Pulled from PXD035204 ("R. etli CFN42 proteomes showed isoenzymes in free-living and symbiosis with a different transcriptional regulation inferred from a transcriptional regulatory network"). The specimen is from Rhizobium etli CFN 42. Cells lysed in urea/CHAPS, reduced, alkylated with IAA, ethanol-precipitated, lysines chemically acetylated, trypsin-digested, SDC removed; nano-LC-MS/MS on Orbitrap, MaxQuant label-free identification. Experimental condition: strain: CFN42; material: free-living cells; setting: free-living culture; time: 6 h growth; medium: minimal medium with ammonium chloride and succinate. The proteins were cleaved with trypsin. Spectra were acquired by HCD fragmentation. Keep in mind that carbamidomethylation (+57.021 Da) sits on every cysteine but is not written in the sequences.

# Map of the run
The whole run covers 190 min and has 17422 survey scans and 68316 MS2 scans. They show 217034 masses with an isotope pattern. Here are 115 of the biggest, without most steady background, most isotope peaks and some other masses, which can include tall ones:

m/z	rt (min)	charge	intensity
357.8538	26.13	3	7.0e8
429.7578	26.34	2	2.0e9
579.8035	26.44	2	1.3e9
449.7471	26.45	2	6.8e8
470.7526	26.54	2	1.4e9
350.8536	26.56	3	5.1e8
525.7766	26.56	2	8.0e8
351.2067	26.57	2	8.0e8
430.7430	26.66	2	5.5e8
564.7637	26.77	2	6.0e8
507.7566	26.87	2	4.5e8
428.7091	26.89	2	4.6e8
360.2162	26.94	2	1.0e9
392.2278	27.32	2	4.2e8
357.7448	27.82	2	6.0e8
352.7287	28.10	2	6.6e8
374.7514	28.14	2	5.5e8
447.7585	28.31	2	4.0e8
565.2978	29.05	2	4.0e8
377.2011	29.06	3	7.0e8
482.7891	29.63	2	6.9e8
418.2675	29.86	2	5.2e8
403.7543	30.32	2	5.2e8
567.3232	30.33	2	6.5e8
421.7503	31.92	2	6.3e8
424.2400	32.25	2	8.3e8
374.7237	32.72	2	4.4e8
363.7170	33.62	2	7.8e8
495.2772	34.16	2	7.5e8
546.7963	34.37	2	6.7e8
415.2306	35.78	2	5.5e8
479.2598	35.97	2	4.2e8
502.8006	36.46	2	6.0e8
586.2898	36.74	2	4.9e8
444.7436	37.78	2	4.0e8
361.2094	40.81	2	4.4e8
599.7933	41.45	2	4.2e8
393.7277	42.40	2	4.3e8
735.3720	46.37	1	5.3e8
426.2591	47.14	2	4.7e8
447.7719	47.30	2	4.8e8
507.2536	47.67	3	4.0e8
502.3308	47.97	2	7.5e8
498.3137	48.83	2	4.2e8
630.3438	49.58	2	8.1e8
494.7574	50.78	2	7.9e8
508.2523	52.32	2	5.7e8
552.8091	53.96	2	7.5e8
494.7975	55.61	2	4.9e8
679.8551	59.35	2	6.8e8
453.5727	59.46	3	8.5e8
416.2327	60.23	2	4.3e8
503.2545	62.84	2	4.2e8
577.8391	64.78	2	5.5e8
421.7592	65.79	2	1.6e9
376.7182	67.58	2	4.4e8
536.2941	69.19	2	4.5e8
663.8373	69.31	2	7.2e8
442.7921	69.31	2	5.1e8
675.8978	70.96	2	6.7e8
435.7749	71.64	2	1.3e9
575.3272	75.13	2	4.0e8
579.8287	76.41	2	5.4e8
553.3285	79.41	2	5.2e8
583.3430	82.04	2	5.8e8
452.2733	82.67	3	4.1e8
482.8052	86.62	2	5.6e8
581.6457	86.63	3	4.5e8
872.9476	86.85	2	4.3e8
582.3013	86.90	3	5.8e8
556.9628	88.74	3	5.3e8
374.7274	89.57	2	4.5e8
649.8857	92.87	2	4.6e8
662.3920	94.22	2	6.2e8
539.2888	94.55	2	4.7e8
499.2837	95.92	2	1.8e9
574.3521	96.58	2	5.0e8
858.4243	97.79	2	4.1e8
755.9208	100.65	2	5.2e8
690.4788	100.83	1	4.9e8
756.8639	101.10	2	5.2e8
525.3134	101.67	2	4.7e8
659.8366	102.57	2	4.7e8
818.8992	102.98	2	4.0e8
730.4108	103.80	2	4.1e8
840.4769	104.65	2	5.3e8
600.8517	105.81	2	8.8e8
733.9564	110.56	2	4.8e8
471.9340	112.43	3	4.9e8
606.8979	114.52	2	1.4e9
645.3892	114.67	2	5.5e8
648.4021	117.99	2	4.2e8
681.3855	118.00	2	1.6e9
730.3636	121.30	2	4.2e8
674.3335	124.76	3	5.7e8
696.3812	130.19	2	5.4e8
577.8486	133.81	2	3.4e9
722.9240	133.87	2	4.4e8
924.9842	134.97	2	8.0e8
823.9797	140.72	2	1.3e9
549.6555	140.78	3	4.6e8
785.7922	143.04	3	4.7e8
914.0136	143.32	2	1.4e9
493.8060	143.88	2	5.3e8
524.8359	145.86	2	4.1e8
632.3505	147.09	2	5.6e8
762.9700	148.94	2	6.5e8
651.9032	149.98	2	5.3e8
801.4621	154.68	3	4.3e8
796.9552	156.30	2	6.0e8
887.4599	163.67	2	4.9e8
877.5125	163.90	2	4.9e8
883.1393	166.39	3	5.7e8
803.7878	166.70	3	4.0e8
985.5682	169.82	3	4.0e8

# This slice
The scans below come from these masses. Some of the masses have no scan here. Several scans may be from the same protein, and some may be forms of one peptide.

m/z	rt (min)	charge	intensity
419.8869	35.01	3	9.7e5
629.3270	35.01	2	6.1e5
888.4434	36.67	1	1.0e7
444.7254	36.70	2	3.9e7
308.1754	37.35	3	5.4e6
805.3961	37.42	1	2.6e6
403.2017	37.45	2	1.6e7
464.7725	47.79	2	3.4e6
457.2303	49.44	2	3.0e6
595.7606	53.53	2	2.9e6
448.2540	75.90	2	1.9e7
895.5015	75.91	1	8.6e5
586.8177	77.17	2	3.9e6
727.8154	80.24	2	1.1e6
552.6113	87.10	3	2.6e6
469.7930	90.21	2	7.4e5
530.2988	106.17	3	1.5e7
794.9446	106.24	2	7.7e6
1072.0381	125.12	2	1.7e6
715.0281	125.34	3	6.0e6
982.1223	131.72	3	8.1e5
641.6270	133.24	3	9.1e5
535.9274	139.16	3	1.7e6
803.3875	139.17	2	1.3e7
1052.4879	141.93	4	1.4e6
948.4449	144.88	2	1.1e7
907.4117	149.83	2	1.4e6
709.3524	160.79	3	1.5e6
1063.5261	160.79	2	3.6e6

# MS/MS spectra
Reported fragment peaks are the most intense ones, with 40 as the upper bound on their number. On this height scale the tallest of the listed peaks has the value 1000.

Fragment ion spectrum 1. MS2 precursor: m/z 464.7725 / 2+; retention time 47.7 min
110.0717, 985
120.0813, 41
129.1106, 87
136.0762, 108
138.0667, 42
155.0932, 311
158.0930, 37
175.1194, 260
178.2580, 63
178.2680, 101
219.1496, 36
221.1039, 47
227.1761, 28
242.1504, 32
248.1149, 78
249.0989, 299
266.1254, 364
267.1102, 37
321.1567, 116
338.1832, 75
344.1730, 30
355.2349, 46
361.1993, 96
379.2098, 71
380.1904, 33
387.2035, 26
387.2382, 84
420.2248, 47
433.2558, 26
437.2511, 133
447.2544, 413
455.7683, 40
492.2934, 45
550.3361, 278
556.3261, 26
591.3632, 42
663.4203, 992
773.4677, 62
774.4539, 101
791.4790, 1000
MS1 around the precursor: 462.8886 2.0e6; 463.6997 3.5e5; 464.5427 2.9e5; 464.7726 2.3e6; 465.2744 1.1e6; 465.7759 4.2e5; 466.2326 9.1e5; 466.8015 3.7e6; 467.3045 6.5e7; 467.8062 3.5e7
Assigned peaks:
y1	175.1194
y2	338.1832
y3	437.2511
y4	550.3361
y5	663.4203
y6	791.4790
b2	266.1254
b3	379.2098
b4	492.2934
b5	591.3632
y1-NH3	158.0930
y2-NH3	321.1567
y3-NH3	420.2248
y6-NH3	774.4539
b2-H2O	248.1149
b2-NH3	249.0989
b3-H2O	361.1993
p-H2O^2	455.7683
int(LI)	227.1761
int(QL)	242.1504
int(QLI)	355.2349
imm. H	110.0717
imm. Y	136.0762
Match: HQLIVYR [0.99]
Protein: Hypothetical conserved protein (RHE_CH02559, Q2K753)

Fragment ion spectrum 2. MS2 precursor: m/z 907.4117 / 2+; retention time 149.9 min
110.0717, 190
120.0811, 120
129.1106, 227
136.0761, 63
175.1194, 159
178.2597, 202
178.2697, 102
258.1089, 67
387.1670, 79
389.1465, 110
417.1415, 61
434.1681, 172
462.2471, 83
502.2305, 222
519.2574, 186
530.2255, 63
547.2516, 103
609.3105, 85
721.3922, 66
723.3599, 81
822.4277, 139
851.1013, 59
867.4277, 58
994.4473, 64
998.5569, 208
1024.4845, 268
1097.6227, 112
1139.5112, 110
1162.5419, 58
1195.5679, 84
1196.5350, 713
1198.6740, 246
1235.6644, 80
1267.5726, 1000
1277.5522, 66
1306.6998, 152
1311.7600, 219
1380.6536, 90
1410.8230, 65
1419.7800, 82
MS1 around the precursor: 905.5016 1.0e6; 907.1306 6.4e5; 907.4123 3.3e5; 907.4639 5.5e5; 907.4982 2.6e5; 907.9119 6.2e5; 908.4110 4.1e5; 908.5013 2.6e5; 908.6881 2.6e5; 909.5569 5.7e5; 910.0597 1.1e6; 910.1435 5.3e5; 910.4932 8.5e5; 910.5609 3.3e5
Assigned peaks:
y1	175.1194
y3	462.2471
y4	609.3105
y5	723.3599
y6	822.4277
y8	1024.4845
y9	1139.5112
y10	1196.5350
y11	1267.5726
y12	1380.6536
b4	434.1681
b5	547.2516
b4-NH3	417.1415
b5-NH3	530.2255
a5	519.2574
imm. F	120.0811
Match: FGDNIAGDSDVNFWTR [0.99]
Protein: Porin (ropAe, Q2K0Q0)

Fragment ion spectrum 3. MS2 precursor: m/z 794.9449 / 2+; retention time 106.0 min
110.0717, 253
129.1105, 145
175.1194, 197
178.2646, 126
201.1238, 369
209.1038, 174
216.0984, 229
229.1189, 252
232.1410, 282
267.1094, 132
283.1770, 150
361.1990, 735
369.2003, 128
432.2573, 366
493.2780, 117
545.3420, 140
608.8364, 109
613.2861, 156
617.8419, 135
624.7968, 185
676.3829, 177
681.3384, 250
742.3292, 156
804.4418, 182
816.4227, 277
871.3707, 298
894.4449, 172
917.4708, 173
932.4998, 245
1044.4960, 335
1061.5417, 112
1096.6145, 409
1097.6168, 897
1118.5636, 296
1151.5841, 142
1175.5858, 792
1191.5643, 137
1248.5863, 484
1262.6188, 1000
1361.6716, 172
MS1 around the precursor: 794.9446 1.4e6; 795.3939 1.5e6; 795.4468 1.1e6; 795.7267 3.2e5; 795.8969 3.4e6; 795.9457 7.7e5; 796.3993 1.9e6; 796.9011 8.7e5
Assigned peaks:
y1	175.1194
y11	1096.6145
b4	493.2780
b8	932.4998
y12-NH3^2	608.8364
imm. H	110.0717
Match: LLEHPDVQAIGLGAR [0.60] or another sequence or form [0.40]
Protein: aminomethyltransferase (gcvT, Q2K815), if the peptide is right

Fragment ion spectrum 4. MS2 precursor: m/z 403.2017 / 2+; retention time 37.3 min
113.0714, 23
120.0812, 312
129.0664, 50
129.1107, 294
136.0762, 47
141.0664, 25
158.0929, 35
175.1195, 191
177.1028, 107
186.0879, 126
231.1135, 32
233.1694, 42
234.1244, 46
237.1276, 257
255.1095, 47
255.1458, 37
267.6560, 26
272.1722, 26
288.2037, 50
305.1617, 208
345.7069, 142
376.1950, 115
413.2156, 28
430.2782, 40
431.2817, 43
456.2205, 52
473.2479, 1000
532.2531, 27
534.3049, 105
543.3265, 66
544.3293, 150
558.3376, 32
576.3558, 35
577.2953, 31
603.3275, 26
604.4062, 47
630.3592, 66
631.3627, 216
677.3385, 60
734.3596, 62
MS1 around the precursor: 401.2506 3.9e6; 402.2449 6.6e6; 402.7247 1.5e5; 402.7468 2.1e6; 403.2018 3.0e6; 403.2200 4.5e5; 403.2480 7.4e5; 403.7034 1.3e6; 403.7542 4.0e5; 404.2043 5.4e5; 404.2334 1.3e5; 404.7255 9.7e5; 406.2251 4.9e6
Assigned peaks:
y1	175.1195
y4	376.1950
y5	473.2479
y5^2	237.1276
y7	677.3385
y8	734.3596
b2	129.0664
b3	186.0879
y5-NH3	456.2205
a3	158.0929
imm. F	120.0812
Match: AGGFPGSGR [0.99]
Protein: aminomethyltransferase (gcvT, Q2K815)

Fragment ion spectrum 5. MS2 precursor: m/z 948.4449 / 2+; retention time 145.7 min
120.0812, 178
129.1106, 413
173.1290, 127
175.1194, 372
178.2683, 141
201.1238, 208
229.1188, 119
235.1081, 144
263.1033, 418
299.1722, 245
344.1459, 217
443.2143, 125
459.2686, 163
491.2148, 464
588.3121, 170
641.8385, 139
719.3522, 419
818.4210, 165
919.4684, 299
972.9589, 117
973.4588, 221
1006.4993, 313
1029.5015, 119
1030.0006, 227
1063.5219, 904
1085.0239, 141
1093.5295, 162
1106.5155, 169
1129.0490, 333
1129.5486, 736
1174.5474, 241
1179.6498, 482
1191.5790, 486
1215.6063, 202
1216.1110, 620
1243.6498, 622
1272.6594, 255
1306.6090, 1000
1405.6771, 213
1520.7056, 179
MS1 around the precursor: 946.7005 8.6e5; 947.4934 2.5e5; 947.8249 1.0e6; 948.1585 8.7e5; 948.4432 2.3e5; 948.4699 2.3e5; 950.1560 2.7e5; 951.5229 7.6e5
Assigned peaks:
y1	175.1194
y4	459.2686
y5	588.3121
y6	719.3522
y7	818.4210
y8	919.4684
y9	1006.4993
y10	1063.5219
y11	1191.5790
y12	1306.6090
y13	1405.6771
y14	1520.7056
b2	263.1033
b4	491.2148
y11-NH3	1174.5474
a2	235.1081
int(TV-CO)	173.1290
int(TV)	201.1238
int(DL)	229.1188
int(DLD)	344.1459
int(DLDV)	443.2143
imm. F	120.0812
Match: FDLDVDQGSTVMENAVR [0.99]
Protein: Ferredoxin, 2Fe-2S FDII electron transport iron-sulfur protein (fdx, Q2K7R8)

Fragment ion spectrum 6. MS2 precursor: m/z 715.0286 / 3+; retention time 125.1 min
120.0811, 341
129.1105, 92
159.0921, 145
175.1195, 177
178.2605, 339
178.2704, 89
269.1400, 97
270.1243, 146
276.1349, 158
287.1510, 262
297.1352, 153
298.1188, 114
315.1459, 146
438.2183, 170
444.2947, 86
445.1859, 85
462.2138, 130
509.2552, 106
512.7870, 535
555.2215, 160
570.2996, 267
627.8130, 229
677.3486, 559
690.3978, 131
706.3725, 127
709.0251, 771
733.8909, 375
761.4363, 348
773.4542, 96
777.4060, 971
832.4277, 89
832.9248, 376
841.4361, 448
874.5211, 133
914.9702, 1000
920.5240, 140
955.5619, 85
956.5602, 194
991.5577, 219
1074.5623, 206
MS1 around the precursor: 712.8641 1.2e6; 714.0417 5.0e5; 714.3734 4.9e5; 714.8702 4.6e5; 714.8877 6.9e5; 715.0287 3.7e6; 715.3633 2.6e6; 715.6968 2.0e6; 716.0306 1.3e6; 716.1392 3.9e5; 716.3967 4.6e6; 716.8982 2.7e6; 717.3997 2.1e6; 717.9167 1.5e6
Assigned peaks:
y1	175.1195
y10^2	512.7870
y11^2	570.2996
y12^2	627.8130
y13^2	677.3486
y14^2	733.8909
y15^2	777.4060
y16^2	841.4361
y17^2	914.9702
b2	315.1459
b3	462.2138
y16-H2O^2	832.4277
y16-NH3^2	832.9248
b2-H2O	297.1352
b2-NH3	298.1188
b3-NH3	445.1859
a2	287.1510
p-H2O^3	709.0251
int(FQ)	276.1349
imm. F	120.0811
imm. W	159.0921
Match: QWFQSIVDDAGSPRPVANR [0.99]
Protein: Ancillary SecYEG translocon subunit (RHE_CH03109, Q2K5L1)

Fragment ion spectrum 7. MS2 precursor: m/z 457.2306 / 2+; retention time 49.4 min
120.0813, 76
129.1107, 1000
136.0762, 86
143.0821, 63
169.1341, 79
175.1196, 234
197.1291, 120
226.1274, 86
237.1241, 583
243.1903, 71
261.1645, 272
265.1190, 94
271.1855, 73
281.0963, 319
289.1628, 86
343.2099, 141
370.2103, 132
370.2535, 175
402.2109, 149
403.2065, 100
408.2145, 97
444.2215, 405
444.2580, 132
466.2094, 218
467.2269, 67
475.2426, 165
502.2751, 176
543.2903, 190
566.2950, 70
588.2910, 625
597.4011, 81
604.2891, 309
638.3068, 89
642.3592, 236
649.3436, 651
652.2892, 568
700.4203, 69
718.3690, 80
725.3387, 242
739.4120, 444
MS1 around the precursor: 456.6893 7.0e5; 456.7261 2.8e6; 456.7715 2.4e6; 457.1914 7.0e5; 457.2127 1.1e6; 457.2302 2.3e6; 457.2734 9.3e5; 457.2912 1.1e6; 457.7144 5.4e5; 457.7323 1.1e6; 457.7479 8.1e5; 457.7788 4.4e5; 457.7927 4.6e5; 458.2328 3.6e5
Assigned peaks:
y1	175.1196
y2	289.1628
y3	403.2065
y4	502.2751
y5	649.3436
b2	265.1190
a2	237.1241
imm. F	120.0813
imm. Y	136.0762
Match: TYFVNNR [0.98]
Protein: Hypothetical conserved protein (RHE_CH02559, Q2K753)

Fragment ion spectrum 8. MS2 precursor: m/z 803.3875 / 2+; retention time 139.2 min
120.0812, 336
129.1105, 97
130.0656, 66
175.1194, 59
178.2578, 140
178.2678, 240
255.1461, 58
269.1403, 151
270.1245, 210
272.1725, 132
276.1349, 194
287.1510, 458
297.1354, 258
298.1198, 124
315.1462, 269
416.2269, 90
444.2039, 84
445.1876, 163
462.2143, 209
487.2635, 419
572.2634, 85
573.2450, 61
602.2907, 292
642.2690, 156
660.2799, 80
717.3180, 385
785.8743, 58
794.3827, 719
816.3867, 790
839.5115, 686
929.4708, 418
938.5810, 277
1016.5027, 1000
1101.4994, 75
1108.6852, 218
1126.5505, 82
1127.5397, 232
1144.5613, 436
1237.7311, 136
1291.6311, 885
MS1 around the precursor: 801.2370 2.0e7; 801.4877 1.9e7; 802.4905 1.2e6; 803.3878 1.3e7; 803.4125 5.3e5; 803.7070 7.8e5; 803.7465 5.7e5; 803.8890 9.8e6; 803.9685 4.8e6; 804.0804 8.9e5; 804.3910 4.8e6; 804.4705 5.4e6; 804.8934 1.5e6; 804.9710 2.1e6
Compared with scan 6, the neutral mass is about 537.30 Da lighter. Shared peaks include scan 6's b2, b3 and y1.
Assigned peaks:
y1	175.1194
y2	272.1725
y4	416.2269
y5	487.2635
y6	602.2907
y7	717.3180
y8	816.3867
y9	929.4708
y10	1016.5027
y11	1144.5613
y12	1291.6311
b2	315.1462
b3	462.2143
y2-NH3	255.1461
y11-H2O	1126.5505
y11-NH3	1127.5397
b2-H2O	297.1354
b2-NH3	298.1198
b3-H2O	444.2039
b3-NH3	445.1876
b4-H2O	572.2634
b4-NH3	573.2450
b5-NH3	660.2799
b9-H2O	1101.4994
a2	287.1510
p-H2O^2	794.3827
int(FQ)	276.1349
imm. F	120.0812
Match: QWFQSIVDDAGSPR [0.99]
Protein: Ancillary SecYEG translocon subunit (RHE_CH03109, Q2K5L1)

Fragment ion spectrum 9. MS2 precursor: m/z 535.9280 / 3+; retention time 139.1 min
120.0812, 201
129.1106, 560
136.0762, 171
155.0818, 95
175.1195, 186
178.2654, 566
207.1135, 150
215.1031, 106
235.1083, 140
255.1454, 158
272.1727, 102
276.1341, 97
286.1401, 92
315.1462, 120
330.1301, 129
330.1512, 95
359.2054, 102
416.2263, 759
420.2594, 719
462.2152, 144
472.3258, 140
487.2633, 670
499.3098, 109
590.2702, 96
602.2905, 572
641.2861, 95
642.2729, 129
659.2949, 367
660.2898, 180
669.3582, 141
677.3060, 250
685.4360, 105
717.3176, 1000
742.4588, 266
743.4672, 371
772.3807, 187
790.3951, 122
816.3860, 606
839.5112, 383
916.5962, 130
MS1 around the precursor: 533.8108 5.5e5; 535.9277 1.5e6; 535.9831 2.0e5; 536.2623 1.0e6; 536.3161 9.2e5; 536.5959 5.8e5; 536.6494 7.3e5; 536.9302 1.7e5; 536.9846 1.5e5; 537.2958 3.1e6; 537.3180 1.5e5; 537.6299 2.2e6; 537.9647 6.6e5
Same neutral mass as scan 8, at another charge and at about the same time. Shared peaks include scan 8's b3, y1, y2, y4, y5, y6, y7 and y8.
Assigned peaks:
y1	175.1195
y2	272.1727
y3	359.2054
y4	416.2263
y5	487.2633
y6	602.2905
y7	717.3176
y8	816.3860
b2	315.1462
b3	462.2152
b4	590.2702
b5	677.3060
b6	790.3951
y2-NH3	255.1454
b5-H2O	659.2949
b6-H2O	772.3807
int(VD)	215.1031
int(FQ)	276.1341
int(VDD)	330.1301
imm. F	120.0812
Match: QWFQSIVDDAGSPR [0.99]
Protein: Ancillary SecYEG translocon subunit (RHE_CH03109, Q2K5L1)

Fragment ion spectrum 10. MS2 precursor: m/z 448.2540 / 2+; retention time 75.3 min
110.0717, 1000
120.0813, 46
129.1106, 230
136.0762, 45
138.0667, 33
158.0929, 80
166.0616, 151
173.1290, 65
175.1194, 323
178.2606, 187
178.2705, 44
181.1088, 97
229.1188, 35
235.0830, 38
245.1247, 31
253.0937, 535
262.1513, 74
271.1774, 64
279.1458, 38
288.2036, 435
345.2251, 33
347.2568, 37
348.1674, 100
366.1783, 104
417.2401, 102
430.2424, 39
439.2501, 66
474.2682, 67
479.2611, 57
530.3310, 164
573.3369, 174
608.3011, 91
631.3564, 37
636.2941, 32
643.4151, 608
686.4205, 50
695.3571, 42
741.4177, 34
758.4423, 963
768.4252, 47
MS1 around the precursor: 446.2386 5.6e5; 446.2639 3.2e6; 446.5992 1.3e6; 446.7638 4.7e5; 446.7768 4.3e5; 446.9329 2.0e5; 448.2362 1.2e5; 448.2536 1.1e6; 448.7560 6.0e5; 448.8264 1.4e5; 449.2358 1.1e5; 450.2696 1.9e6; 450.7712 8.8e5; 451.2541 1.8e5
Assigned peaks:
y1	175.1194
y2	288.2036
y4	530.3310
y5	643.4151
y6	758.4423
b2	253.0937
b3	366.1783
b4	479.2611
b5	608.3011
y1-NH3	158.0929
y2-NH3	271.1774
y6-NH3	741.4177
b2-H2O	235.0830
b3-H2O	348.1674
p-H2O^2	439.2501
int(DL)	229.1188
imm. H	110.0717
Match: HDLLELR [0.99]
Protein: Hypothetical conserved protein (RHE_CH02007, Q2K8P4)

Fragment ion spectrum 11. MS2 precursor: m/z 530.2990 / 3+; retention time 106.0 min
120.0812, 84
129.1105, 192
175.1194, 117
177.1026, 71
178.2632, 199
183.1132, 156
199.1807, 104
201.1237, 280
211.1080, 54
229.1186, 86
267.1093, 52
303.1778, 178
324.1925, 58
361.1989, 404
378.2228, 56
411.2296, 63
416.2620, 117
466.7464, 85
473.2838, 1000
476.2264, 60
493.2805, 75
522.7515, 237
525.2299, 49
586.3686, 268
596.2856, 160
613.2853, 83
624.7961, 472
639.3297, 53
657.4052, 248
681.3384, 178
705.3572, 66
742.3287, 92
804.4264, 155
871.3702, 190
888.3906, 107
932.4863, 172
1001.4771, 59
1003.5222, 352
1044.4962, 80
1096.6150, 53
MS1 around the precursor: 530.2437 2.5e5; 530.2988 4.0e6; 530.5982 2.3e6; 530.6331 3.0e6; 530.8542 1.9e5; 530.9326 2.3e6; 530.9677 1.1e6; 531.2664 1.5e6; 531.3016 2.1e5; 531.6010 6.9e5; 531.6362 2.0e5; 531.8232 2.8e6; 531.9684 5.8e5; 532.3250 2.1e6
Assigned peaks:
y1	175.1194
y3	303.1778
y4	416.2620
y5	473.2838
y6	586.3686
y7	657.4052
y11	1096.6150
b4	493.2805
b6	705.3572
b7	804.4264
b8	932.4863
b8^2	466.7464
b9	1003.5222
a2	199.1807
int(EH)	267.1093
Match: LLEHPDVQAIGLGAR [0.99]
Protein: aminomethyltransferase (gcvT, Q2K815)

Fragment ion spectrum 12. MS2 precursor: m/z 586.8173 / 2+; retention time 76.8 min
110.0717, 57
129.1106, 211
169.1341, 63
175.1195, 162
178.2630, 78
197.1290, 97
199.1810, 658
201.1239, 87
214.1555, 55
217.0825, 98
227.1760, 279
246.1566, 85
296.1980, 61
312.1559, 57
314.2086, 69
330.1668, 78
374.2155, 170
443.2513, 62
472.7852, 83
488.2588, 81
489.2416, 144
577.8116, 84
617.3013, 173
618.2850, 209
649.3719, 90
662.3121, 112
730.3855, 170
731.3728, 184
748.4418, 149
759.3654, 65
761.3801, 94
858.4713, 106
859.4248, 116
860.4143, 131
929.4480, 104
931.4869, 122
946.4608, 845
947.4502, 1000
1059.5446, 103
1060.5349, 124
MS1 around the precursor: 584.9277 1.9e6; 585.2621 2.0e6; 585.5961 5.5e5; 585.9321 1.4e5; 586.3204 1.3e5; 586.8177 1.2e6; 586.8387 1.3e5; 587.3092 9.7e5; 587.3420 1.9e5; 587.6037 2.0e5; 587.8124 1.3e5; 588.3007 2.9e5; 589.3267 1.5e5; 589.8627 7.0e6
Assigned peaks:
y1	175.1195
y2	246.1566
y4	374.2155
y5	488.2588
y6	617.3013
y7	730.3855
y8	859.4248
y9	946.4608
y10	1059.5446
b2	227.1760
b3	314.2086
b4	443.2513
b3-H2O	296.1980
a2	199.1810
p-H2O^2	577.8116
int(LS)	201.1239
int(SE)	217.0825
int(LSE-H2O)	312.1559
int(LSE)	330.1668
Match: ILSELENGAAR [0.99]
Protein: aminomethyltransferase (gcvT, Q2K815)

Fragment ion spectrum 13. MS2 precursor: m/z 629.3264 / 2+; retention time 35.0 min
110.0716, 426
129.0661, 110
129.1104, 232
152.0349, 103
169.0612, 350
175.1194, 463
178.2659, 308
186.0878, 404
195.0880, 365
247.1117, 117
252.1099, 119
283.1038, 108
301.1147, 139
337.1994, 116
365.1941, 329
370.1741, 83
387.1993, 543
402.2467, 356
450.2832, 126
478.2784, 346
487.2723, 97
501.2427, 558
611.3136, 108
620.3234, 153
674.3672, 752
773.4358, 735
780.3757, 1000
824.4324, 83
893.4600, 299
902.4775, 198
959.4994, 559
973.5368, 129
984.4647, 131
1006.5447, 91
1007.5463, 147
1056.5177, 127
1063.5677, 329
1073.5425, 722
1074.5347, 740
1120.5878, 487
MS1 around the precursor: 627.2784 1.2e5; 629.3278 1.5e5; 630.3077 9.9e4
Assigned peaks:
y1	175.1194
y7	780.3757
y8	893.4600
y9	1006.5447
y10	1063.5677
y11	1120.5878
b2	195.0880
b3	252.1099
b4	365.1941
b5	478.2784
a4	337.1994
a5	450.2832
p-H2O^2	620.3234
imm. H	110.0716
Match: HGGLLPENAHGR [0.99]
Protein: Glutathione S-transferase protein (gstch4, Q2KBH4)

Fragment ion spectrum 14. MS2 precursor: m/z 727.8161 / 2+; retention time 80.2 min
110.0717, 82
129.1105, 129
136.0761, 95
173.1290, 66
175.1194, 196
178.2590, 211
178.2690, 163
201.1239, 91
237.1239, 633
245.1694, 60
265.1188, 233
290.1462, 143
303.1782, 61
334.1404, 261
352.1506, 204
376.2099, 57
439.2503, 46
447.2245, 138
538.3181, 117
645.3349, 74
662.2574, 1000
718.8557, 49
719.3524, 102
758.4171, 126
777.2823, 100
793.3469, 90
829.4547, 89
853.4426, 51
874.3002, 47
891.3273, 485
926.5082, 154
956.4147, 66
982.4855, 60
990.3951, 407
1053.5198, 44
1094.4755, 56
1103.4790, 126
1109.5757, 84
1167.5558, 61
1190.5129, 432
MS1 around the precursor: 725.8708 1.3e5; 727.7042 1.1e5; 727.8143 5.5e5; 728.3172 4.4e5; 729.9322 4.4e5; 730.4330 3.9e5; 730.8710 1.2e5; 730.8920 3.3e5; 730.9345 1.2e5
Assigned peaks:
y1	175.1194
y2	290.1462
y5	662.2574
y6	777.2823
y7	891.3273
y8	990.3951
y9	1103.4790
y10	1190.5129
b2	265.1188
b3	352.1506
y7-NH3	874.3002
b3-H2O	334.1404
b4-H2O	447.2245
a2	237.1239
int(SL-CO)	173.1290
int(SL)	201.1239
imm. Y	136.0761
Match: TYSLVNDPCDDR [0.99]
Protein: Hypothetical conserved protein (RHE_CH02007, Q2K8P4)

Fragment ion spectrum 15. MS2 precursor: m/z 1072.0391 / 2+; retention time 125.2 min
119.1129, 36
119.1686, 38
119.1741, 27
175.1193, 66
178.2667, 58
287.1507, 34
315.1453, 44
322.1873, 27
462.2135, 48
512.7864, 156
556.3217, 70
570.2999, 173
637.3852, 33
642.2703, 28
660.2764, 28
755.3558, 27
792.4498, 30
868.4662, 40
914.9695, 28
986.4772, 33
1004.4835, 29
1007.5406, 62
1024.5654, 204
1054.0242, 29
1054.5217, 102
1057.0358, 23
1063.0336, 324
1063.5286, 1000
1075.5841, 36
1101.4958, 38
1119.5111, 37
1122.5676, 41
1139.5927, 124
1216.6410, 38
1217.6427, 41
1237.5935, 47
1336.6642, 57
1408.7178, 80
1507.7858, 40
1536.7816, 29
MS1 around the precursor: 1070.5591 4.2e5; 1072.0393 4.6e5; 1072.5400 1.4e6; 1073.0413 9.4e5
The same neutral mass as scan 6, in a different charge state and at about the same time. The peaks in common include scan 6's b2, b3, y1, y10^2, y11^2 and y17^2.
Assigned peaks:
y1	175.1193
y5	556.3217
y10	1024.5654
y10^2	512.7864
y11	1139.5927
y11^2	570.2999
y17^2	914.9695
b2	315.1453
b3	462.2135
b8	1004.4835
b9	1119.5111
y7-NH3	792.4498
y10-NH3	1007.5406
y11-NH3	1122.5676
y12-NH3	1237.5935
y13-NH3	1336.6642
y15-NH3	1536.7816
b5-NH3	660.2764
b8-H2O	986.4772
b9-H2O	1101.4958
a2	287.1507
p-H2O^2	1063.0336
p-NH3^2	1063.5286
Match: QWFQSIVDDAGSPRPVANR [0.90]
Protein: Ancillary SecYEG translocon subunit (RHE_CH03109, Q2K5L1)

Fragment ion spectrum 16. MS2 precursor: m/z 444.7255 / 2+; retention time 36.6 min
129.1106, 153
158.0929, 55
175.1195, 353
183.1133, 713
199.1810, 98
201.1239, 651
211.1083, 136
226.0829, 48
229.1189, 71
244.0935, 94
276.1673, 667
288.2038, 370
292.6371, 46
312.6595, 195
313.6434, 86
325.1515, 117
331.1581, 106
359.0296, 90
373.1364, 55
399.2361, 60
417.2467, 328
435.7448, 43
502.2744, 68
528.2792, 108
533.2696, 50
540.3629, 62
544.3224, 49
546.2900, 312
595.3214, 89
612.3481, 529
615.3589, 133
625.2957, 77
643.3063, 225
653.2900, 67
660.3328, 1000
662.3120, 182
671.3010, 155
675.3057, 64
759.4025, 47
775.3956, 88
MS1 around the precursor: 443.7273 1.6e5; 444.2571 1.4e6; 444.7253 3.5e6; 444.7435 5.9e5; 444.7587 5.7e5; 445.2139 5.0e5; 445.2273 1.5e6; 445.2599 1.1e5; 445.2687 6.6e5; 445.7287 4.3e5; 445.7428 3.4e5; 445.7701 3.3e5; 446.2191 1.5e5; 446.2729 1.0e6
Assigned peaks:
y1	175.1195
y2	288.2038
y3	417.2467
y4	546.2900
y5	660.3328
y6	759.4025
b2	229.1189
y1-NH3	158.0929
y3-H2O	399.2361
y4-H2O	528.2792
y5-NH3	643.3063
b2-H2O	211.1083
b3-H2O	325.1515
a2	201.1239
int(NE-H2O)	226.0829
int(NE)	244.0935
int(NEE)	373.1364
Match: EVNEELR [0.99]
Protein: Ancillary SecYEG translocon subunit (RHE_CH03109, Q2K5L1)

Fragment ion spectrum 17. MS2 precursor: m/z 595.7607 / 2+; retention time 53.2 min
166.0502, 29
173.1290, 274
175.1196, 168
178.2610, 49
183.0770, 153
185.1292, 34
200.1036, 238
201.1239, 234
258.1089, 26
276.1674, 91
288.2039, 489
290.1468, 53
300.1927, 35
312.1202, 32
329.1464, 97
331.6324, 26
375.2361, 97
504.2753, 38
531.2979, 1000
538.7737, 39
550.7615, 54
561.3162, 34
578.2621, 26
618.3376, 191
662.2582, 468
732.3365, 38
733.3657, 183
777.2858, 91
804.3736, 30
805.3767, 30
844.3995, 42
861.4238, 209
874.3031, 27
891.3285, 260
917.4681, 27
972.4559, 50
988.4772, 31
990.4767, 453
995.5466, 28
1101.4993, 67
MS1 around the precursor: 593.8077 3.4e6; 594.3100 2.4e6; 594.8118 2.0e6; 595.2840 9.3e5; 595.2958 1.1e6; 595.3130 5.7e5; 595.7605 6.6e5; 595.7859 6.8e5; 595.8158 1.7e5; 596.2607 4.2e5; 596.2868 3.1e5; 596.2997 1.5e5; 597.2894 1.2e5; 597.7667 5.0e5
Compared with scan 14, this peptide measures about 264.11 Da lighter. The peaks in common include that scan's y1, y2, y5, y6 and y7.
Assigned peaks:
y1	175.1196
y2	290.1468
y5	662.2582
y5^2	331.6324
y6	777.2858
y7	891.3285
b2	201.1239
b3	300.1927
y7-NH3	874.3031
a2	173.1290
int(VND)	329.1464
Match: SLVNDPCDDR [0.99]
Protein: Hypothetical conserved protein (RHE_CH02007, Q2K8P4)

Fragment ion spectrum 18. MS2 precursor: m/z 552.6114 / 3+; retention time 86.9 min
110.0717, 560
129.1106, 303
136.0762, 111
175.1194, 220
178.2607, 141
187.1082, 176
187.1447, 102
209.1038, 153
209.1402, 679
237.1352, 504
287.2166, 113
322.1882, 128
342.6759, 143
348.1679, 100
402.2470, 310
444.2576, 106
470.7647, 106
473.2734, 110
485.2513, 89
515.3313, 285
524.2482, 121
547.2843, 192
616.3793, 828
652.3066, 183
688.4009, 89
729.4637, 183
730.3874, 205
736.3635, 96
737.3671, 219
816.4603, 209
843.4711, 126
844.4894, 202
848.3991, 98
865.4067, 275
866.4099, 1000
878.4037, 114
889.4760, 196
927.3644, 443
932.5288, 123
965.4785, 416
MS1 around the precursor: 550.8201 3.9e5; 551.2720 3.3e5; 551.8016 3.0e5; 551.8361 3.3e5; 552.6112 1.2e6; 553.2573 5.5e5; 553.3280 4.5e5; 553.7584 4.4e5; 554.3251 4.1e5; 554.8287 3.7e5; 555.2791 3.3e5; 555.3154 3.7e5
Assigned peaks:
y1	175.1194
y3	402.2470
y4	515.3313
y5	616.3793
y6	729.4637
y7	844.4894
b2	209.1038
b3	322.1882
b5	524.2482
b6	652.3066
b8	927.3644
imm. H	110.0717
Match: AHISDQCDITLLNR [0.99]
Protein: aminomethyltransferase (gcvT, Q2K815)

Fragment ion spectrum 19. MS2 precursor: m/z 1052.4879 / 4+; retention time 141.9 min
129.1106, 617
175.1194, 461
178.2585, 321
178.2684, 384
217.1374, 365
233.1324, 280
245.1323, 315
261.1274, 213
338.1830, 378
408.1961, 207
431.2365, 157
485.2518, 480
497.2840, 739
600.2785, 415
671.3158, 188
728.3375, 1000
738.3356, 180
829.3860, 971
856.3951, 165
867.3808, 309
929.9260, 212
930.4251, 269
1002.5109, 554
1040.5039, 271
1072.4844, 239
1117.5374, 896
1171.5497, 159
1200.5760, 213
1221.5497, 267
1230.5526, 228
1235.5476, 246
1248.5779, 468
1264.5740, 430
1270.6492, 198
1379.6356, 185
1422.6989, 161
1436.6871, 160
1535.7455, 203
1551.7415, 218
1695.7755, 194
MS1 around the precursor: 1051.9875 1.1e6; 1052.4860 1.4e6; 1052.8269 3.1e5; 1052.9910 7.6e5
Assigned peaks: none
Match: unassigned

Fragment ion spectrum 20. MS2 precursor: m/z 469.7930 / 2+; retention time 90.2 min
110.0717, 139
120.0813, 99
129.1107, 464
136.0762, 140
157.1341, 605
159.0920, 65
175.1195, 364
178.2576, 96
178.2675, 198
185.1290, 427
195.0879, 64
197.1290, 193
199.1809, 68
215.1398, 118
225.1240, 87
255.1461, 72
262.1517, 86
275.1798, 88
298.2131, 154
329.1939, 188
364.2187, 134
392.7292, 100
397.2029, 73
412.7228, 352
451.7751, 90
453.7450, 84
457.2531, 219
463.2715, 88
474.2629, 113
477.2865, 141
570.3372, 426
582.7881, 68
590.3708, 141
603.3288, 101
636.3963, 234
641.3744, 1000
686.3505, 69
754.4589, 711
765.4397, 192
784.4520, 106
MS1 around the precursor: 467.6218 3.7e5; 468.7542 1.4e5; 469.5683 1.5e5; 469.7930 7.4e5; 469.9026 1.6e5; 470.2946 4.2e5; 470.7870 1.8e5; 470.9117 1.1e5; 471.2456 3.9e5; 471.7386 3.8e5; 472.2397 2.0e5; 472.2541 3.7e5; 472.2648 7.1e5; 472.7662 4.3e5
Assigned peaks:
y1	175.1195
y3	329.1939
y4	457.2531
y5	570.3372
y6	641.3744
y7	754.4589
b2	185.1290
b3	298.2131
y2-NH3	255.1461
a2	157.1341
Match: ALIALQGPR [0.99]
Protein: aminomethyltransferase (gcvT, Q2K815)

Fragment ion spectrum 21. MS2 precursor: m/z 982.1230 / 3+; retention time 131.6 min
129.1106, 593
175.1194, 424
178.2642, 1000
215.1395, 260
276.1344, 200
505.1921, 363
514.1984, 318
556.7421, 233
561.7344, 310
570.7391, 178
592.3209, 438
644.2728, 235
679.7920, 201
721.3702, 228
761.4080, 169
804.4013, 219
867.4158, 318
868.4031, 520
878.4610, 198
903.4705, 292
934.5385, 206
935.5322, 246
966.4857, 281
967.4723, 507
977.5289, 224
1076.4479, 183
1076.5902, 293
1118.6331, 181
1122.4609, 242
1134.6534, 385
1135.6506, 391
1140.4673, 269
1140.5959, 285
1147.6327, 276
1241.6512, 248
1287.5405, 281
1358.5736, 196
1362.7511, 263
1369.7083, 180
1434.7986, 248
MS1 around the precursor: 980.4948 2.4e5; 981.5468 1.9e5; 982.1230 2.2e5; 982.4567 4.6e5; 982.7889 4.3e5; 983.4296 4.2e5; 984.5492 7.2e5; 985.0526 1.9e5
Assigned peaks: none
Match: unassigned

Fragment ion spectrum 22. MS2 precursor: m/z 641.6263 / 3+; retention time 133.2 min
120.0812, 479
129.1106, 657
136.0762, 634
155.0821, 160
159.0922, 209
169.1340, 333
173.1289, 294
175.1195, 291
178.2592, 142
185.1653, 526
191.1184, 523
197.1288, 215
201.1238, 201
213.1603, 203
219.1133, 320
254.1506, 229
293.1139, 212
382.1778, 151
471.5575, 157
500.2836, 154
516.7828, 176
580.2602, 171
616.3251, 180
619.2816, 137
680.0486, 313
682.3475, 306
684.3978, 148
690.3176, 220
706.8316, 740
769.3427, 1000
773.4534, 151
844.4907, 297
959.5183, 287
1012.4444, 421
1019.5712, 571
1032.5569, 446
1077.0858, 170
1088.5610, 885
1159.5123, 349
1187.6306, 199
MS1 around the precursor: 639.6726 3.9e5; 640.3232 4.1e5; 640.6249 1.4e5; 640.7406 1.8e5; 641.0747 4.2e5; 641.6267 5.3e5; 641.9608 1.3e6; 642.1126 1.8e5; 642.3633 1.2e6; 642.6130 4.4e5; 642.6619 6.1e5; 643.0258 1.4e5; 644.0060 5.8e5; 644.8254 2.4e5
Assigned peaks:
y1	175.1195
y6	769.3427
y8	1012.4444
y9	1159.5123
y9^2	580.2602
y12^2	706.8316
b2	219.1133
b3	382.1778
a2	191.1184
int(PGV)	254.1506
imm. F	120.0812
imm. Y	136.0762
imm. W	159.0922
Match: AFYEPGVFGWPEHACR [0.90]
Protein: Hypothetical conserved protein (RHE_CH02559, Q2K753)

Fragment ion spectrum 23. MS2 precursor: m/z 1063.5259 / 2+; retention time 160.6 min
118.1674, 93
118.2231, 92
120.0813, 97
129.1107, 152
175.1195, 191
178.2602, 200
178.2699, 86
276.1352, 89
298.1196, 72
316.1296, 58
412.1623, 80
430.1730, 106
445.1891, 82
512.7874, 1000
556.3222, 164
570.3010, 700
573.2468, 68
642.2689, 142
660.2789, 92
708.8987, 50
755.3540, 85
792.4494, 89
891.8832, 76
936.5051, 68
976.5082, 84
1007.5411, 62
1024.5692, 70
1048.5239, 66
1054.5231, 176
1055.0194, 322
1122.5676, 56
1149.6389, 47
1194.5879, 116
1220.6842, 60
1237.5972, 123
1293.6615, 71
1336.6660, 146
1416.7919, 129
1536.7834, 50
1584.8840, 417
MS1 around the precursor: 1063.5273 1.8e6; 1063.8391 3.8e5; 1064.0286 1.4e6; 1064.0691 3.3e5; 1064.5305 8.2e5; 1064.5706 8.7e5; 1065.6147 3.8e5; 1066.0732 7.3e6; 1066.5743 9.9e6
Compared with scan 15, this peptide measures about 17.03 Da lighter. Shared peaks include scan 15's y1, y5, y10, y10^2 and y11^2. Shifted by that mass: that scan's b2 to 298.1196, b3 to 445.1891.
Assigned peaks:
y1	175.1195
y5	556.3222
y10	1024.5692
y10^2	512.7874
y11^2	570.3010
b2	298.1196
b3	445.1891
b4	573.2468
b5	660.2789
y7-NH3	792.4494
y9-NH3	936.5051
y10-NH3	1007.5411
y11-NH3	1122.5676
y12-NH3	1237.5972
y13-NH3	1336.6660
y15-NH3	1536.7834
b5-H2O	642.2689
b6-H2O	755.3540
p-H2O^2	1054.5231
p-NH3^2	1055.0194
int(FQ)	276.1352
imm. F	120.0813
Match: [Gln->pyro-Glu]-QWFQSIVDDAGSPRPVANR [0.90]
Protein: Ancillary SecYEG translocon subunit (RHE_CH03109, Q2K5L1)

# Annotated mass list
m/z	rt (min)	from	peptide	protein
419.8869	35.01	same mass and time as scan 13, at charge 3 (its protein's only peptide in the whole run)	HGGLLPENAHGR	gstch4 (rests on one peptide)
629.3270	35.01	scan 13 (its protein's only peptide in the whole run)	HGGLLPENAHGR	gstch4 (rests on one peptide)
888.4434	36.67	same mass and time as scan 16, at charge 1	EVNEELR	Ancillary SecYEG translocon subunit (Q2K5L1)
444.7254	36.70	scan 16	EVNEELR	Ancillary SecYEG translocon subunit (Q2K5L1)
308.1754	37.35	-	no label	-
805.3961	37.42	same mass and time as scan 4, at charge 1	AGGFPGSGR	gcvT
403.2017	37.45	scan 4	AGGFPGSGR	gcvT
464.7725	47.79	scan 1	HQLIVYR	Hypothetical conserved protein (Q2K753)
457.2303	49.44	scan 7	TYFVNNR	Hypothetical conserved protein (Q2K753)
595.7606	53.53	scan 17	SLVNDPCDDR	Hypothetical conserved protein (Q2K8P4)
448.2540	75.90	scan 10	HDLLELR	Hypothetical conserved protein (Q2K8P4)
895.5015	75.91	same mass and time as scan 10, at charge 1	HDLLELR	Hypothetical conserved protein (Q2K8P4)
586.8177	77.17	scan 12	ILSELENGAAR	gcvT
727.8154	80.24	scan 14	TYSLVNDPCDDR	Hypothetical conserved protein (Q2K8P4)
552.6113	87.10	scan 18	AHISDQCDITLLNR	gcvT
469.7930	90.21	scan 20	ALIALQGPR	gcvT
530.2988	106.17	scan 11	LLEHPDVQAIGLGAR	gcvT
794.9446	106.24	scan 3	LLEHPDVQAIGLGAR (uncertain)	gcvT, if the peptide is right
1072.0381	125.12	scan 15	QWFQSIVDDAGSPRPVANR	Ancillary SecYEG translocon subunit (Q2K5L1)
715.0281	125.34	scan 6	QWFQSIVDDAGSPRPVANR	Ancillary SecYEG translocon subunit (Q2K5L1)
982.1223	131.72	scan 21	no label	-
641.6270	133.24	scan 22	AFYEPGVFGWPEHACR	Hypothetical conserved protein (Q2K753)
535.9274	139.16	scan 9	QWFQSIVDDAGSPR	Ancillary SecYEG translocon subunit (Q2K5L1)
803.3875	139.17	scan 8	QWFQSIVDDAGSPR	Ancillary SecYEG translocon subunit (Q2K5L1)
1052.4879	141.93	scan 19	no label	-
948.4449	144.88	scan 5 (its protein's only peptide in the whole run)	FDLDVDQGSTVMENAVR	fdx (rests on one peptide)
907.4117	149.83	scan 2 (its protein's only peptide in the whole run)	FGDNIAGDSDVNFWTR	ropAe (rests on one peptide)
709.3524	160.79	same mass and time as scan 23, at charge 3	[Gln->pyro-Glu]-QWFQSIVDDAGSPRPVANR	Ancillary SecYEG translocon subunit (Q2K5L1)
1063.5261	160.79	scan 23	[Gln->pyro-Glu]-QWFQSIVDDAGSPRPVANR	Ancillary SecYEG translocon subunit (Q2K5L1)

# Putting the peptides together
- Scans 1, 7 and 22: 3 peptides of Hypothetical conserved protein (RHE_CH02559, Q2K753). These scans cover residues 81-103 and 181-187 of its 262 residues.
- Scans 4, 11, 12, 18 and 20: 5 peptides of aminomethyltransferase (gcvT, Q2K815). These scans cover residues 114-136, 195-209 and 251-270 of its 356 residues. Scan 3 may belong here too.
- Scans 6, 8, 9, 15, 16 and 23: 3 peptides of Ancillary SecYEG translocon subunit (RHE_CH03109, Q2K5L1). These scans cover residues 11-17 and 190-208 of its 227 residues.
- Scans 10, 14 and 17: 3 peptides of Hypothetical conserved protein (RHE_CH02007, Q2K8P4). These scans cover residues 11-22 and 41-47 of its 98 residues.